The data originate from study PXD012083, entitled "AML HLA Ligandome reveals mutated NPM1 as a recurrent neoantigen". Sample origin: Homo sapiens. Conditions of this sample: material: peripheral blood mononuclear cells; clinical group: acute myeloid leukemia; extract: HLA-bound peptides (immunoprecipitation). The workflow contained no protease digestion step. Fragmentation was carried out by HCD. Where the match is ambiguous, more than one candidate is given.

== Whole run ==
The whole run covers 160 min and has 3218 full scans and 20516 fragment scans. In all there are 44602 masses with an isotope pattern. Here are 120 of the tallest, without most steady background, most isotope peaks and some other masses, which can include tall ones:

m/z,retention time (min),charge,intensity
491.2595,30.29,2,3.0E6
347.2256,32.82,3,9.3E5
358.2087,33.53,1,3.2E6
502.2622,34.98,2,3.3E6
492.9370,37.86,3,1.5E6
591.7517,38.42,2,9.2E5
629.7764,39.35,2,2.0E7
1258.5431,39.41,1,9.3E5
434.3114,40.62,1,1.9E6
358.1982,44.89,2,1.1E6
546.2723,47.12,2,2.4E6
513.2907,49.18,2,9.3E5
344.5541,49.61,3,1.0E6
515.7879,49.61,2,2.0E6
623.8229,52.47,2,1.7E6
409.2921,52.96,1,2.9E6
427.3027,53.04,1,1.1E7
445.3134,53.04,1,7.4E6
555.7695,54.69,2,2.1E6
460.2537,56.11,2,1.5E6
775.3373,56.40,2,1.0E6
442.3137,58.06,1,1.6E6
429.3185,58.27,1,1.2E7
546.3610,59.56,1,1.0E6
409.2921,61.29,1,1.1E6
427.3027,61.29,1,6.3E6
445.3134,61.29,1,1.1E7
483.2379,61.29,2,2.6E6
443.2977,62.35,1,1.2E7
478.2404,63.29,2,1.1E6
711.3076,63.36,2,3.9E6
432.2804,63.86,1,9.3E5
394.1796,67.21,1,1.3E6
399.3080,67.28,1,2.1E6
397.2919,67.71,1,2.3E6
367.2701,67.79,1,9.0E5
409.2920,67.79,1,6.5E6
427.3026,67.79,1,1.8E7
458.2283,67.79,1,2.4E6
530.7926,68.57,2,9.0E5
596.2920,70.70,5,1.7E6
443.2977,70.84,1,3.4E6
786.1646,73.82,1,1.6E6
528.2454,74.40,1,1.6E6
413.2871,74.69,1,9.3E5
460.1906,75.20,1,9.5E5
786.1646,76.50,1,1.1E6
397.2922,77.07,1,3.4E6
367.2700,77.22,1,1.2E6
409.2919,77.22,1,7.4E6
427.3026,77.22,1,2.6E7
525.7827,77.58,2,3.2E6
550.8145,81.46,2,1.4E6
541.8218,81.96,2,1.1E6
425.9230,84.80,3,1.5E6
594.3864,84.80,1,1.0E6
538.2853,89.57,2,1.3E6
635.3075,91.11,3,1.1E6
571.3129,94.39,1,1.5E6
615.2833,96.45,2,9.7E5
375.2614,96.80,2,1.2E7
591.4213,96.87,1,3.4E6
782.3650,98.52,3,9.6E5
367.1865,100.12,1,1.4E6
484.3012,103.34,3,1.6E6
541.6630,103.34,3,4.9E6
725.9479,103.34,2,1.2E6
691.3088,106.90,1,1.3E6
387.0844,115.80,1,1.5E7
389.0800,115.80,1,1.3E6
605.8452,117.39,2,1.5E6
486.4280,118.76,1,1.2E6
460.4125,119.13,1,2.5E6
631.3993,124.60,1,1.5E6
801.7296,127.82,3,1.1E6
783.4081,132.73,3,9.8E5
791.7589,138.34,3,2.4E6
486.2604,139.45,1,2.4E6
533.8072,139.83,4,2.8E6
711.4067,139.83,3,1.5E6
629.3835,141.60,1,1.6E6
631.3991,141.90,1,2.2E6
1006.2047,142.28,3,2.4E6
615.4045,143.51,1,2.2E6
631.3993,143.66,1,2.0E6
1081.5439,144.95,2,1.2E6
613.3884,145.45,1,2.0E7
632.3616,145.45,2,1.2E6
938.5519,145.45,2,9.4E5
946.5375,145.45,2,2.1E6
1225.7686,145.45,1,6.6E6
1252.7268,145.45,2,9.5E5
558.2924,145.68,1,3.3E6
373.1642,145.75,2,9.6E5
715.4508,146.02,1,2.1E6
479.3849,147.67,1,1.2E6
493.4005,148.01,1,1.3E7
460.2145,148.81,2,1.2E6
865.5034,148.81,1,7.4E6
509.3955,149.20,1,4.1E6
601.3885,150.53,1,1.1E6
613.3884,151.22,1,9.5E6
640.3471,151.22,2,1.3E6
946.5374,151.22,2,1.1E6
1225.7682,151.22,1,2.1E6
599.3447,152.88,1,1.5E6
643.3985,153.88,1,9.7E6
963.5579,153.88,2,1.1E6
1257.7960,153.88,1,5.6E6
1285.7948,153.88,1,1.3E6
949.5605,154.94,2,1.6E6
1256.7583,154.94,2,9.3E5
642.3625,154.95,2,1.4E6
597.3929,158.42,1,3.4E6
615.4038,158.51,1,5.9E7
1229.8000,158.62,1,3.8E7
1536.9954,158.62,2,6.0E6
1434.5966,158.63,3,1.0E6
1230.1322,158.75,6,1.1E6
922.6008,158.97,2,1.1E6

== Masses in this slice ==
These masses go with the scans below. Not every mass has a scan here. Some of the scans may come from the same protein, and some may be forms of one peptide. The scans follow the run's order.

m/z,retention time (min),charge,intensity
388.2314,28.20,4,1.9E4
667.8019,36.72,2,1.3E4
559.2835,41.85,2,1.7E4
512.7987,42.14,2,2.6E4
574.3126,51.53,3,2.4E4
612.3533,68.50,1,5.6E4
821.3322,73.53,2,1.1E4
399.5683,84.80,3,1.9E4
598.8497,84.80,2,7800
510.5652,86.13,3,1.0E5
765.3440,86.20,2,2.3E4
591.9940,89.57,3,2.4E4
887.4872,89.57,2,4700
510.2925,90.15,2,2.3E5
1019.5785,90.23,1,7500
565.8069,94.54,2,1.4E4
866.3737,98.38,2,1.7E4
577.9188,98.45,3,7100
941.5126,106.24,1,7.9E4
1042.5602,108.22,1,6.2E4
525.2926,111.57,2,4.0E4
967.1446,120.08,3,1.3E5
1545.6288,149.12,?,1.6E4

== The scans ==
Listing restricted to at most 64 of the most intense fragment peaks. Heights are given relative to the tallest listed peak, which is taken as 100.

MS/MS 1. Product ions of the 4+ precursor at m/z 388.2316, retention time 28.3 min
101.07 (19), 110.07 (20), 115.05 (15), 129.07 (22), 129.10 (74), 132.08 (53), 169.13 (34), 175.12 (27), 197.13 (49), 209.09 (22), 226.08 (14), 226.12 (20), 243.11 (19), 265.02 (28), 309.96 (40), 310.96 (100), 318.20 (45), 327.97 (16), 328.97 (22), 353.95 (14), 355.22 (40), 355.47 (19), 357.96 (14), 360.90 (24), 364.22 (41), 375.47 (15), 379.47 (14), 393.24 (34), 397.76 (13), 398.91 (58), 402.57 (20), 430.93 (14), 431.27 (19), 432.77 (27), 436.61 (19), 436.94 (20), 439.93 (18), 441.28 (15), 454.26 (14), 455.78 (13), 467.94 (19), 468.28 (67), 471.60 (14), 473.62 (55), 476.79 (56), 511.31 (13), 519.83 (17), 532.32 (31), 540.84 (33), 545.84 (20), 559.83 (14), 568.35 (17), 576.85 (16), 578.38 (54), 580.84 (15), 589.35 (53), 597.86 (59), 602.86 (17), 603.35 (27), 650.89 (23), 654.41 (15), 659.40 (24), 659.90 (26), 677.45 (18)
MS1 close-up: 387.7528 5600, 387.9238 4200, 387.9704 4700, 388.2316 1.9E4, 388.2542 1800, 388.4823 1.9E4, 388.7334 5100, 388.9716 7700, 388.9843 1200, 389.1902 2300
Putative IDs:
  NQINKASPRRLPR | 99%
Protein: Translocon-associated protein subunit alpha (SSR1, P43307)
Annotated peaks:
Q immonium: 101.07
y1: 175.12
b2-NH3: 226.08
b2: 243.11
y8+++: 318.20
y9+++: 360.90
y6++: 397.76
y10+++: 398.91
y7-NH3++: 432.77
y11+++: 436.61
y11+++ 13C: 436.94
y7++: 441.28
y8-NH3++: 468.28
y8++: 476.79
y9-NH3++: 532.32
y9++: 540.84
y10-NH3++: 589.35
y10++: 597.86

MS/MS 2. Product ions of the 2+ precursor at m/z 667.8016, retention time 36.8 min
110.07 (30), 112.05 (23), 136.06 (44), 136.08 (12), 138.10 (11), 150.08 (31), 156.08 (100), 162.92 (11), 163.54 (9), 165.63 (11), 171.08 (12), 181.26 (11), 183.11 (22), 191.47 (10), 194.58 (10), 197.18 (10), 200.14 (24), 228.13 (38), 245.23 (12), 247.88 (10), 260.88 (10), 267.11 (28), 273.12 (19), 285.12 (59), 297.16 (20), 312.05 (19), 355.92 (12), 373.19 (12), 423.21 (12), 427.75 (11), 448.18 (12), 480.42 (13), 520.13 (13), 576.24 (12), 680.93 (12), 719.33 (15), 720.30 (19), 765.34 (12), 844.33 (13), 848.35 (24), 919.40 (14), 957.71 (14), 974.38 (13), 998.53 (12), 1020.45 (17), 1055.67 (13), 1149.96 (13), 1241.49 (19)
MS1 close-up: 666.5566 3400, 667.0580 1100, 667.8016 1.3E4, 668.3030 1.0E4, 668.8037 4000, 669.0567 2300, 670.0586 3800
Putative IDs:
  LNSTAGASGGAYEH | 99%
Protein: Heterogeneous nuclear ribonucleoprotein H (HNRNPH1, P31943)
Annotated peaks:
H immonium: 110.07
Y immonium: 136.08
y1: 156.08
a2: 200.14
b2: 228.13
y2-H2O: 267.11
internal-GASG: 273.12
y2: 285.12
b3-H2O: 297.16
y3: 448.18
y5: 576.24
y7: 720.30
y9: 848.35
y10: 919.40
y11: 1020.45

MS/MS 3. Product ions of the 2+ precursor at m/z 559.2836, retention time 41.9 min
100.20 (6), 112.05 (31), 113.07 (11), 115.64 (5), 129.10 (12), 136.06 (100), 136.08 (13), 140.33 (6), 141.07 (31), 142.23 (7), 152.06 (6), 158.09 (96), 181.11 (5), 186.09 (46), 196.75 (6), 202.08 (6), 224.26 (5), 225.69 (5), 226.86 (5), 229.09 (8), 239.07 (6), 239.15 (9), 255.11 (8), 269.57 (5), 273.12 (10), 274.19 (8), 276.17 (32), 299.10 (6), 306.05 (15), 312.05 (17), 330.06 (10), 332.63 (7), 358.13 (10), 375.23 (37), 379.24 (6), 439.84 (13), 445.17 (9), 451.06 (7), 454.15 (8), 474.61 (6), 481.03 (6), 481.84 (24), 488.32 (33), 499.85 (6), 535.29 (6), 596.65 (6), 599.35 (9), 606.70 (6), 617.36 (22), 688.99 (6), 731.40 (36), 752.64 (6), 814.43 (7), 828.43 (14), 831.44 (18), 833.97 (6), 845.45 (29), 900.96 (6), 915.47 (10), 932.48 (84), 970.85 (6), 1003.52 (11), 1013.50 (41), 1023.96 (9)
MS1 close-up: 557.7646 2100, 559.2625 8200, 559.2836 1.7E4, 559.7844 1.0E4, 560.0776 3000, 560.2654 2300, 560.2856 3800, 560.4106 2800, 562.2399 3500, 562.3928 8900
Putative IDs:
  NASNNELVRT | 99%
Protein: Small ribosomal subunit protein eS8 (RPS8, P62241)
Annotated peaks:
a2: 158.09
b2: 186.09
internal-SN: 202.08
internal-NN: 229.09
b3-H2O: 255.11
b3: 273.12
y2: 276.17
internal-NNE: 358.13
y3: 375.23
internal-SNNE: 445.17
y4: 488.32
y5-H2O: 599.35
y5: 617.36
y6: 731.40
y7: 845.45
y8: 932.48
y9: 1003.52

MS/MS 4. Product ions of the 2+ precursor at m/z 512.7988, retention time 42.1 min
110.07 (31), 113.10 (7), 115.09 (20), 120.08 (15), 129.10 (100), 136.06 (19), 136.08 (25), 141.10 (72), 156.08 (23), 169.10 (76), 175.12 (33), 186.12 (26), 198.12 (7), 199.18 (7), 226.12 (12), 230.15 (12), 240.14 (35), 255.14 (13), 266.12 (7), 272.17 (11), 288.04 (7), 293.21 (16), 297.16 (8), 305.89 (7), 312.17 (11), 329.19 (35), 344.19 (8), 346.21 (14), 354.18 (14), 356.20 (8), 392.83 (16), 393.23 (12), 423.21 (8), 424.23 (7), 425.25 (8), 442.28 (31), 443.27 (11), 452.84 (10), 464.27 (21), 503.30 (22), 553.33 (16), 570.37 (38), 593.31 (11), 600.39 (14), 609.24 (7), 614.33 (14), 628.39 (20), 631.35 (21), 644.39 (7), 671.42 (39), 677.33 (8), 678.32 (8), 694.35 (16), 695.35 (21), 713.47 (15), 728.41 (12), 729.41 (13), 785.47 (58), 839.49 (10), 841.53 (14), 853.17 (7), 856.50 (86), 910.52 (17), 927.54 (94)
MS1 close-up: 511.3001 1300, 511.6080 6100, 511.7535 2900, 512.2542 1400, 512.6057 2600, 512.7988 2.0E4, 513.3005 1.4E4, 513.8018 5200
Putative IDs:
  PAANTKIGPR | 99%
Protein: Small ribosomal subunit protein eS8 (RPS8, P62241)
Annotated peaks:
a2: 141.10
b2: 169.10
y1: 175.12
internal-TK: 230.15
b3: 240.14
y2-NH3: 255.14
y2: 272.17
y3-NH3: 312.17
y3: 329.19
internal-NTK: 344.19
b4: 354.18
y7++: 393.23
y4-NH3: 425.25
y4: 442.28
y9++: 464.27
y5: 570.37
y6: 671.42
y7: 785.47
y8: 856.50
y9-NH3: 910.52
y9: 927.54

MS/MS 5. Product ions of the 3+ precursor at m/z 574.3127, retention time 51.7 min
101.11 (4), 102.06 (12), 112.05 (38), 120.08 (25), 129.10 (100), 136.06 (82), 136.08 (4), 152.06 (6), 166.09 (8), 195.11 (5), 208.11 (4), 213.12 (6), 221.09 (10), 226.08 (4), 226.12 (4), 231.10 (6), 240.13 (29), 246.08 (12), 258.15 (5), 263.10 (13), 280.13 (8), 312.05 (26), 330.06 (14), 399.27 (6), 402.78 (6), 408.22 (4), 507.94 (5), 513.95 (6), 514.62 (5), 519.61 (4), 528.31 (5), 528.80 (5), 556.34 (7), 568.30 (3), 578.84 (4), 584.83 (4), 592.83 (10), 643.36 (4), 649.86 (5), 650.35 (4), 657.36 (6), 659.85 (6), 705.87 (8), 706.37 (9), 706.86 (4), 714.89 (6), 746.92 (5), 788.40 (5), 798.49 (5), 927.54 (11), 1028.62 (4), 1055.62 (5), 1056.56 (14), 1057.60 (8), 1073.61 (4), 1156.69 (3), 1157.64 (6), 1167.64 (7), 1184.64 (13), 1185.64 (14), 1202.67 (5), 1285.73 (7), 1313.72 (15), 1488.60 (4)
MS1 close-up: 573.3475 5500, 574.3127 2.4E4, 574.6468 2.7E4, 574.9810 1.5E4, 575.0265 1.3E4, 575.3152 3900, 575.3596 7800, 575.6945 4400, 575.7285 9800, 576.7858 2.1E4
Putative IDs:
  KEKARVITEEEKNF | 90%
Protein: Large ribosomal subunit protein eL13 (RPL13, P26373)
Annotated peaks:
a1: 101.11
E immonium: 102.06
F immonium: 120.08
y1: 166.09
b2-H2O: 240.13
b2: 258.15
y2-NH3: 263.10
y2: 280.13
y3: 408.22
b9++: 528.31
prec-H2O+++: 568.30
b10++: 592.83
b11++: 657.36
y11-NH3++: 659.85
y13-NH3++: 788.40
b9: 1055.62
b10-NH3: 1167.64
b10: 1184.64
b10 13C: 1185.64
b11: 1313.72

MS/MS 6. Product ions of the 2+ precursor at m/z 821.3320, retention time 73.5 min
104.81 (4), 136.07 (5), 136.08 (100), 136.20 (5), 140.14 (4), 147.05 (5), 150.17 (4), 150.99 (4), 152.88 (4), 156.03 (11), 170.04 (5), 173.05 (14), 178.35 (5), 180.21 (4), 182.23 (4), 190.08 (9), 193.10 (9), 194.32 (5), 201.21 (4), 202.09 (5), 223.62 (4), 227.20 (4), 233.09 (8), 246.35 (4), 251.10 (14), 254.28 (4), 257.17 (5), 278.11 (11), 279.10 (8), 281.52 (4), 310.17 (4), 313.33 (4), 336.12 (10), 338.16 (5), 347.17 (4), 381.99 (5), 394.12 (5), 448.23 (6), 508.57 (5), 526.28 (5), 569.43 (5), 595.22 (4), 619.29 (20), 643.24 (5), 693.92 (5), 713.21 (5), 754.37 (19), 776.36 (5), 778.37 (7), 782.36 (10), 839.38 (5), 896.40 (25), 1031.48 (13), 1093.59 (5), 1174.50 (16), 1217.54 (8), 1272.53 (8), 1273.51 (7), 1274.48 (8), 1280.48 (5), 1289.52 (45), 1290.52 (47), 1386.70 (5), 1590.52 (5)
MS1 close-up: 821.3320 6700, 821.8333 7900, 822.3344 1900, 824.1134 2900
Putative IDs:
  RGAYGGGYGGYDDYNG | 99%
Protein: Heterogeneous nuclear ribonucleoprotein H (HNRNPH1, P31943)
Annotated peaks:
Y immonium: 136.08
y2-NH3: 173.05
y2: 190.08
internal-YD-CO: 251.10
a3: 257.17
internal-YN: 278.11
internal-YD: 279.10
y3-NH3: 336.12
internal-YDD: 394.12
b4: 448.23
b7: 619.29
b8: 782.36
b9: 839.38
b10: 896.40
b12: 1174.50
b13: 1289.52
b13 13C: 1290.52

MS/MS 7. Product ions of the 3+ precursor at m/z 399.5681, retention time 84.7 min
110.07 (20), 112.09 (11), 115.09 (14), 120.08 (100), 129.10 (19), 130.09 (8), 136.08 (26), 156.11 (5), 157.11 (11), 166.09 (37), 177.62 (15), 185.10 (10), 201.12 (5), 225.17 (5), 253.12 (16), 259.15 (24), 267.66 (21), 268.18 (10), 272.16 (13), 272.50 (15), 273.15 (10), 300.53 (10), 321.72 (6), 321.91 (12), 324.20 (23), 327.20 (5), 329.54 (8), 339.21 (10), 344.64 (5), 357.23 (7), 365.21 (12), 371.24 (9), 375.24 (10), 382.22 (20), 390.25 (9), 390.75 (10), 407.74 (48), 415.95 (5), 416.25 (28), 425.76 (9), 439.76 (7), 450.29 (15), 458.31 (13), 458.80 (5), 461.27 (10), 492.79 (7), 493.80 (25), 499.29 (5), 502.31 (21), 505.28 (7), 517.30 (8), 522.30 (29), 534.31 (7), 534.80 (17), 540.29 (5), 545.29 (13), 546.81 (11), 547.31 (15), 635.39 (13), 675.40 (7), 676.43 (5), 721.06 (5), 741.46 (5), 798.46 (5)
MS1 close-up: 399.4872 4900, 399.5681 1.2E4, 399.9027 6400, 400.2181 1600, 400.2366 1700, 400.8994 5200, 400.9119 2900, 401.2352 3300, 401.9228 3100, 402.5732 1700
Putative IDs:
  KRNYIRLSF | 99%
Protein: DNA polymerase epsilon catalytic subunit A (POLE, Q07864)
Annotated peaks:
R-NH3 immonium: 112.09
F immonium: 120.08
Y immonium: 136.08
y1: 166.09
internal-LS: 201.12
y2: 253.12
b2-NH3: 268.18
b4-NH3++: 273.15
b3-NH3: 382.22
b6-NH3++: 407.74
b6++: 416.25
y4-NH3: 505.28
y4: 522.30
y8++: 534.80
b4-NH3: 545.29
y5: 635.39
b5: 675.40
y6: 798.46

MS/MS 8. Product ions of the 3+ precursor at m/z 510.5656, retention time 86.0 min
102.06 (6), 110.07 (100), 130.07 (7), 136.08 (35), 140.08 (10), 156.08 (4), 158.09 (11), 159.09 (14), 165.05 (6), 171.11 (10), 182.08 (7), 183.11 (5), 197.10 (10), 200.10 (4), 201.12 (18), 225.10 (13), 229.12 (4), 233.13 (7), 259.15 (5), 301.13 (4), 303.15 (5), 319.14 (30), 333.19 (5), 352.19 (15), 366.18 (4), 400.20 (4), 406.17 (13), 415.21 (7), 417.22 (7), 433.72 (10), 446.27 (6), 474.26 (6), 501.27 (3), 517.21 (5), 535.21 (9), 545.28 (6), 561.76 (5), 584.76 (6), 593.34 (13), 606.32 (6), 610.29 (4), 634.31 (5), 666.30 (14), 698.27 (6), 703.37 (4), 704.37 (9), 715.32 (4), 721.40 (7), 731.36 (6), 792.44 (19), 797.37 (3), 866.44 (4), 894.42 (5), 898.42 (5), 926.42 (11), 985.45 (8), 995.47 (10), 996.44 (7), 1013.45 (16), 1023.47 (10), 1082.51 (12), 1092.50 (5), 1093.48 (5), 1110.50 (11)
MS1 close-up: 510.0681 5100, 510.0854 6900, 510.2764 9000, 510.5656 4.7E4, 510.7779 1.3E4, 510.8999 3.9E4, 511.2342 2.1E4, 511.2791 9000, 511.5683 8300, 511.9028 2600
Putative IDs:
  TPYRQWYESHY | 99%
Protein: Small ribosomal subunit protein eS8 (RPS8, P62241)
Annotated peaks:
E immonium: 102.06
H immonium: 110.07
Y immonium: 136.08
W immonium: 159.09
a2: 171.11
y1: 182.08
internal-SH-CO: 197.10
internal-SH: 225.10
y2-H2O: 301.13
y2: 319.14
y3: 406.17
internal-PYR: 417.22
y4-H2O: 517.21
y4: 535.21
internal-PYRQ: 545.28
y8++: 584.76
internal-YRQW: 634.31
y9++: 666.30
y5: 698.27
internal-PYRQW: 731.36
internal-PYRQWY: 894.42
b7: 995.47

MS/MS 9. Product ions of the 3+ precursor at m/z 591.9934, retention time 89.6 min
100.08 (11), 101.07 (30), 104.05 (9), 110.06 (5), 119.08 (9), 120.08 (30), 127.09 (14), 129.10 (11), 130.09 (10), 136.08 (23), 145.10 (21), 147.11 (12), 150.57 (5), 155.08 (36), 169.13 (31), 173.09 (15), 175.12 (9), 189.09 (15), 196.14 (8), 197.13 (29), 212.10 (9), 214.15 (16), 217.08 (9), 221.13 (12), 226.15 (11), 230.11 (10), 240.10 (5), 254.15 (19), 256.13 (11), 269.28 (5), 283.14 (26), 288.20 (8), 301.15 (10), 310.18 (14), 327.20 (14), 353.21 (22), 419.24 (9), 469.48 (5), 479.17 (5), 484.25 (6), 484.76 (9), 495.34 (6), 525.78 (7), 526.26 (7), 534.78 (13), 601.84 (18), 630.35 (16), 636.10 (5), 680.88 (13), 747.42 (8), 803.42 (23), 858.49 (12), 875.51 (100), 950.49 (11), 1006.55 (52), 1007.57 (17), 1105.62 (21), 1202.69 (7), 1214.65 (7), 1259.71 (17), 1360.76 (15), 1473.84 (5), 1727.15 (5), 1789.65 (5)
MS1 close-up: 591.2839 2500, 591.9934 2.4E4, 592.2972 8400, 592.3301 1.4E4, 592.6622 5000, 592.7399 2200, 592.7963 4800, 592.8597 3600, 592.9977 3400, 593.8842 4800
Putative IDs:
  ATQLTGPVMPVRNVYK | 99%
Protein: Large ribosomal subunit protein eL13 (RPL13, P26373)
Annotated peaks:
Q immonium: 101.07
M immonium: 104.05
y1-H2O: 129.10
y1-NH3: 130.09
Y immonium: 136.08
a2: 145.10
y1: 147.11
b2-H2O: 155.08
internal-PV-CO: 169.13
b2: 173.09
internal-PV: 197.13
internal-TQ-H2O: 212.10
internal-TQ: 230.11
internal-GPV: 254.15
internal-TGP: 256.13
b3-H2O: 283.14
b3: 301.15
y2: 310.18
y10++: 601.84
y11++: 630.35
y12++: 680.88
y7-NH3: 858.49
y7: 875.51
y8: 1006.55
y9: 1105.62
y10: 1202.69
y11: 1259.71
y12: 1360.76
y13: 1473.84

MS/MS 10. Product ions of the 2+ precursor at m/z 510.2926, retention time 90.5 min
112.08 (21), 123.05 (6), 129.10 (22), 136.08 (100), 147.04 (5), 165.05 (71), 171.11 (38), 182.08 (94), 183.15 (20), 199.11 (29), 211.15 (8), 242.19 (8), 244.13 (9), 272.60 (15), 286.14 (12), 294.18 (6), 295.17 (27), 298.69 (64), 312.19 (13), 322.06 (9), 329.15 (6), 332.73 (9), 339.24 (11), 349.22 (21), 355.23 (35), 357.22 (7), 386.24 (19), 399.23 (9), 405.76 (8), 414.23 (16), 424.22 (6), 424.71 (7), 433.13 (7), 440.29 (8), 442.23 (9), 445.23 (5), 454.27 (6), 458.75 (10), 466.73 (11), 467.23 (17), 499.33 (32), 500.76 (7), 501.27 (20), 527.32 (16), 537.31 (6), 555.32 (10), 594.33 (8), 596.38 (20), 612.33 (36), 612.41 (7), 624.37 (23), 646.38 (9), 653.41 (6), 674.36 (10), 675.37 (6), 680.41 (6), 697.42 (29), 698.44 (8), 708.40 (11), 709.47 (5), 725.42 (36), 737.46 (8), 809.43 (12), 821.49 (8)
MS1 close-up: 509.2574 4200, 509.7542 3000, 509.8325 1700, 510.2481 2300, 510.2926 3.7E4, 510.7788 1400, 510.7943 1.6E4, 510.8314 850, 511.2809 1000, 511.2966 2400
Putative IDs:
  TPIKDGILY | 99%
Protein: Docking protein 3 (DOK3, Q7L591)
Annotated peaks:
Y immonium: 136.08
a2: 171.11
y1: 182.08
b2: 199.11
internal-DGI: 286.14
b3-H2O: 294.18
y2: 295.17
b3: 312.19
internal-PIK: 339.24
internal-IKD: 357.22
internal-IKDG: 414.23
b4: 440.29
internal-PIKD: 454.27
a5: 527.32
b5-H2O: 537.31
b5: 555.32
b6-H2O: 594.33
b6: 612.33
internal-PIKDGI: 624.37
a7: 697.42
y6: 708.40
b7: 725.42
y7: 821.49

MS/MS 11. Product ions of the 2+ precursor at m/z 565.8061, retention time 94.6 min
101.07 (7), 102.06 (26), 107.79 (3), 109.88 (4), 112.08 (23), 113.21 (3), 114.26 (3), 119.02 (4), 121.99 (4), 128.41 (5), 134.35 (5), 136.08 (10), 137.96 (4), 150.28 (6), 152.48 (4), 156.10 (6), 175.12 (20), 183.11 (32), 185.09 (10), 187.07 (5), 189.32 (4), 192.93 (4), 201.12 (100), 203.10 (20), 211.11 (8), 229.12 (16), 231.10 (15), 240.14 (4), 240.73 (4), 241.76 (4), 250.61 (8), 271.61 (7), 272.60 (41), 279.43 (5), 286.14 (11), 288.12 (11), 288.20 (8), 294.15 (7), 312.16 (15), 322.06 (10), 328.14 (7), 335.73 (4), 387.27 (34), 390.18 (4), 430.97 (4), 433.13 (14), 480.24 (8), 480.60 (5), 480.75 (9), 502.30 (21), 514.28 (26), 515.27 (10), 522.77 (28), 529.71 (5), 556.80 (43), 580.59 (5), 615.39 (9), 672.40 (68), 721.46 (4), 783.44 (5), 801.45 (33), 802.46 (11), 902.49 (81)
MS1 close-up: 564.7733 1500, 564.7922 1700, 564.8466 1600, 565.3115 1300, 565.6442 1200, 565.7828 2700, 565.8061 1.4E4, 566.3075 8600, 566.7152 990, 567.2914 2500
Putative IDs:
  EVTEGLDVLR | 99%
Protein: Peptidyl-prolyl cis-trans isomerase E (PPIE, Q9UNP9)
Annotated peaks:
a1: 102.06
y1: 175.12
internal-EG: 187.07
a2: 201.12
internal-TE-CO: 203.10
b2-H2O: 211.11
b2: 229.12
internal-TE: 231.10
internal-GLD: 286.14
internal-TEG: 288.12
y2: 288.20
b3-H2O: 312.16
y3: 387.27
y4: 502.30
prec-H2O++: 556.80
y6: 672.40
y7-H2O: 783.44
y7: 801.45
y8: 902.49

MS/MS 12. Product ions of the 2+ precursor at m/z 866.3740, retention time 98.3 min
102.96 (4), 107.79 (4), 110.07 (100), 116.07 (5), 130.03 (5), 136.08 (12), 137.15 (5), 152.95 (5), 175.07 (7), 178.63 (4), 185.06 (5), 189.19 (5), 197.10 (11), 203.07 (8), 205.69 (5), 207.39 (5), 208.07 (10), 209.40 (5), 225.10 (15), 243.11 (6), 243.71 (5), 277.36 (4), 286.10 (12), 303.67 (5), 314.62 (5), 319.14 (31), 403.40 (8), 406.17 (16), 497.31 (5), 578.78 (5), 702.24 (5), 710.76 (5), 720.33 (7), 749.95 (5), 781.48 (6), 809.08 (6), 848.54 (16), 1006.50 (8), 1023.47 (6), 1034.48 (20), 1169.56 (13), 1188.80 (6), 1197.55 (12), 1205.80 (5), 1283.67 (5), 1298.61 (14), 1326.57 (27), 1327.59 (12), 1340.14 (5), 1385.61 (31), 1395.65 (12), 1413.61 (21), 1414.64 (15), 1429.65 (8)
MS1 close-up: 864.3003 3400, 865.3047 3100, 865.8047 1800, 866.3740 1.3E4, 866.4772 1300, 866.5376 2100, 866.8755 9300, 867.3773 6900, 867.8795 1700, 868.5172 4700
Relative to scan 8, this peptide measures about 202.06 Da heavier. Shared peaks include scan 8's y2 and y3. Moved by the same mass: that scan's b7 to 1197.55 (b9 here).
Putative IDs:
  DSTPYRQWYESHY | 99%
Protein: Small ribosomal subunit protein eS8 (RPS8, P62241)
Annotated peaks:
H immonium: 110.07
Y immonium: 136.08
a2: 175.07
b2-H2O: 185.06
internal-SH-CO: 197.10
b2: 203.07
internal-SH: 225.10
b3-H2O: 286.10
y2: 319.14
y3: 406.17
b6: 720.33
b8: 1034.48
b9: 1197.55
b10: 1326.57
a11: 1385.61
b11: 1413.61

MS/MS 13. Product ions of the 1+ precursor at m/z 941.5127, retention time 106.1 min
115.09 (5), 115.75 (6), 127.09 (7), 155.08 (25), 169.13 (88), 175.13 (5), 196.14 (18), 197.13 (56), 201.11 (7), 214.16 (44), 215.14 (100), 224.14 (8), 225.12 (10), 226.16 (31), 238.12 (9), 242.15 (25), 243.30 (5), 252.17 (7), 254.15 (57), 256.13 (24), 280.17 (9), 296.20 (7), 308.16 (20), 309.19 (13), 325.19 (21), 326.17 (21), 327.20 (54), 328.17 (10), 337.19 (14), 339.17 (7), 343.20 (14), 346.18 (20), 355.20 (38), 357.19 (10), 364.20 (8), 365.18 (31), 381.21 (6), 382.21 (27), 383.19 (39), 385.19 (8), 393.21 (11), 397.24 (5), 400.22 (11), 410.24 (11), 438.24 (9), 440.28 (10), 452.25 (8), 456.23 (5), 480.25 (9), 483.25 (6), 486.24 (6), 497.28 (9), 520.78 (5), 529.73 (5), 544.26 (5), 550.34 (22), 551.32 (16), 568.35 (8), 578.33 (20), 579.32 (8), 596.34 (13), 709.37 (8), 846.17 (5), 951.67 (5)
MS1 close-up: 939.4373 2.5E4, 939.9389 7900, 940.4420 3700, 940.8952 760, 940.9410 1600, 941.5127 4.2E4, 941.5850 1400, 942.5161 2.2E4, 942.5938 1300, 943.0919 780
Putative IDs:
  QLTGPVMPV | 99%
Protein: Large ribosomal subunit protein eL13 (RPL13, P26373)
Annotated peaks:
y2-H2O: 197.13
a2: 214.16
y2: 215.14
internal-TGP-H2O: 238.12
b2: 242.15
internal-GPV: 254.15
internal-TGP: 256.13
y3-H2O: 328.17
b3: 343.20
y3: 346.18
internal-TGPV: 355.20
b4-H2O: 382.21
b4-NH3: 383.19
internal-GPVM: 385.19
b4: 400.22
b5-NH3: 480.25
b5: 497.28
a6: 568.35
b6-H2O: 578.33
b6-NH3: 579.32
b6: 596.34
b7-H2O: 709.37

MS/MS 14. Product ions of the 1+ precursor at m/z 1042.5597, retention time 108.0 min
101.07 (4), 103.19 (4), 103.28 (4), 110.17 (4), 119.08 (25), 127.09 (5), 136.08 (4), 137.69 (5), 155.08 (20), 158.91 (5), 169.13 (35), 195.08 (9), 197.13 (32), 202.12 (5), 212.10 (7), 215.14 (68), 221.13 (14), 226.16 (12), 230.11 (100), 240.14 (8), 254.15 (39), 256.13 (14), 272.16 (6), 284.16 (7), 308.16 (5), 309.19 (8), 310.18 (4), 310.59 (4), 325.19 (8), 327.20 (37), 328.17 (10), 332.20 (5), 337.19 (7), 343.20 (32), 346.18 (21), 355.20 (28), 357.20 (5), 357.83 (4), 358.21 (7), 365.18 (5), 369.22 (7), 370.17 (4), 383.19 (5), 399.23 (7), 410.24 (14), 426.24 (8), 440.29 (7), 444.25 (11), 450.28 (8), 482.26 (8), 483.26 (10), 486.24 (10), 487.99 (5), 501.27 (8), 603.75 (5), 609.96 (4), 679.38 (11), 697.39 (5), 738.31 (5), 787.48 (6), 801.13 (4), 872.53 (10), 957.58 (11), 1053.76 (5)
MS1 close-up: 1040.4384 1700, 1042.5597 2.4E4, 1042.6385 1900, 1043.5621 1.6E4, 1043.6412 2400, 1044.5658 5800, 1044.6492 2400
Compared with scan 13, this peptide measures about 101.05 Da heavier. Shared peaks include that scan's y2 and y3. Shifted by that mass: that scan's b2 to 343.20 (b3 here), b3 to 444.25 (b4 here), b4 to 501.27 (b5 here), b6 to 697.39 (b7 here).
Putative IDs:
  TQLTGPVMPV | 99%
Protein: Large ribosomal subunit protein eL13 (RPL13, P26373)
Annotated peaks:
Q immonium: 101.07
y2-H2O: 197.13
a2: 202.12
y2: 215.14
b2: 230.11
internal-GPV: 254.15
internal-TGP: 256.13
internal-LTG: 272.16
y3-H2O: 328.17
b3: 343.20
y3: 346.18
internal-TGPV: 355.20
internal-LTGP: 369.22
b4: 444.25
b5-H2O: 483.26
b5: 501.27
b7-H2O: 679.38
b7: 697.39

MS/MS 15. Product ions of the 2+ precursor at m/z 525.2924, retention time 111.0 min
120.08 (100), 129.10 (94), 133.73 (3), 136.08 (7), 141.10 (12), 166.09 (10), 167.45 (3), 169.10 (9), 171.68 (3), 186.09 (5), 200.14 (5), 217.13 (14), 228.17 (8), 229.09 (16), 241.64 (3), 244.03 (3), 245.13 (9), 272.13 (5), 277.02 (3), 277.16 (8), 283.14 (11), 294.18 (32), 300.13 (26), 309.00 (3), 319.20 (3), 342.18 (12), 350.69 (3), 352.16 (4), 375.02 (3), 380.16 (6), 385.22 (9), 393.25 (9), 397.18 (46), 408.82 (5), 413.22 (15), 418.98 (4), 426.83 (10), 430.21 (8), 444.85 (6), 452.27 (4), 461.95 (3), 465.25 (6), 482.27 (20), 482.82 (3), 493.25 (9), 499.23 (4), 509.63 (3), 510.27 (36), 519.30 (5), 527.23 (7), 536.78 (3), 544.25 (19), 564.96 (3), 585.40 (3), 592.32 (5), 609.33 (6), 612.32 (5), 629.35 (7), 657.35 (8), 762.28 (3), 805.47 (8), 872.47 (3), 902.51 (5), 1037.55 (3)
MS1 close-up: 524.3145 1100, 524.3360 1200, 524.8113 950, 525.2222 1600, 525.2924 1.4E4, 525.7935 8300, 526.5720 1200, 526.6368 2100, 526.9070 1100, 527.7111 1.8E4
Putative IDs:
  FPANNIVKF | 99%
Protein: Translocon-associated protein subunit alpha (SSR1, P43307)
Annotated peaks:
F immonium: 120.08
y1: 166.09
a2: 217.13
b2: 245.13
y2-NH3: 277.16
internal-PAN: 283.14
y2: 294.18
internal-ANN: 300.13
internal-NNI: 342.18
y3: 393.25
internal-PANN: 397.18
internal-ANNI: 413.22
b4: 430.21
internal-PANNI: 510.27
b5-NH3: 527.23
b5: 544.25
internal-PANNIV: 609.33
a6: 629.35
b6: 657.35
y7: 805.47
y8: 902.51

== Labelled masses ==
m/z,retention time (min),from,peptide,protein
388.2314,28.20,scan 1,NQINKASPRRLPR,SSR1
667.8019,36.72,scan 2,LNSTAGASGGAYEH,HNRNPH1
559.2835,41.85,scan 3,NASNNELVRT,RPS8
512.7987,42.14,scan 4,PAANTKIGPR,RPS8
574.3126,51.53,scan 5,KEKARVITEEEKNF,RPL13
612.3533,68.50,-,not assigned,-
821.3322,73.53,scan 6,RGAYGGGYGGYDDYNG,HNRNPH1
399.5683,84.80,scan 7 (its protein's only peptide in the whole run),KRNYIRLSF,POLE (rests on one peptide)
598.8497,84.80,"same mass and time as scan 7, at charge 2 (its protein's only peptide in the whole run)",KRNYIRLSF,POLE (rests on one peptide)
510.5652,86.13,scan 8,TPYRQWYESHY,RPS8
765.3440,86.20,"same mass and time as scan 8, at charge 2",TPYRQWYESHY,RPS8
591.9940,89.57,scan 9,ATQLTGPVMPVRNVYK,RPL13
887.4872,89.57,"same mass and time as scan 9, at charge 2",ATQLTGPVMPVRNVYK,RPL13
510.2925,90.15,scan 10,TPIKDGILY,DOK3
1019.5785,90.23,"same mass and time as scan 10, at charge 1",TPIKDGILY,DOK3
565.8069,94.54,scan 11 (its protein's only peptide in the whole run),EVTEGLDVLR,PPIE (rests on one peptide)
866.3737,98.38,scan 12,DSTPYRQWYESHY,RPS8
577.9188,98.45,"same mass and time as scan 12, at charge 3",DSTPYRQWYESHY,RPS8
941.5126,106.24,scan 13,QLTGPVMPV,RPL13
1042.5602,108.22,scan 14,TQLTGPVMPV,RPL13
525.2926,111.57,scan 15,FPANNIVKF,SSR1
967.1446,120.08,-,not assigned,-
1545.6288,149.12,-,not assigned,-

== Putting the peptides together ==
- Scans 1 and 15: 2 peptides of Translocon-associated protein subunit alpha (SSR1, P43307). These scans cover residues 95-103 and 262-274 of its 286 residues.
- Scans 2 and 6: 2 peptides of Heterogeneous nuclear ribonucleoprotein H (HNRNPH1, P31943). These scans cover residues 233-248 and 361-374 of its 449 residues.
- Scans 3, 4, 8 and 12: 4 peptides of Small ribosomal subunit protein eS8 (RPS8, P62241). These scans cover residues 32-41, 84-93 and 105-117 of its 208 residues.
- Scans 5, 9, 13 and 14: 4 peptides of Large ribosomal subunit protein eL13 (RPL13, P26373). These scans cover residues 147-176 of its 211 residues.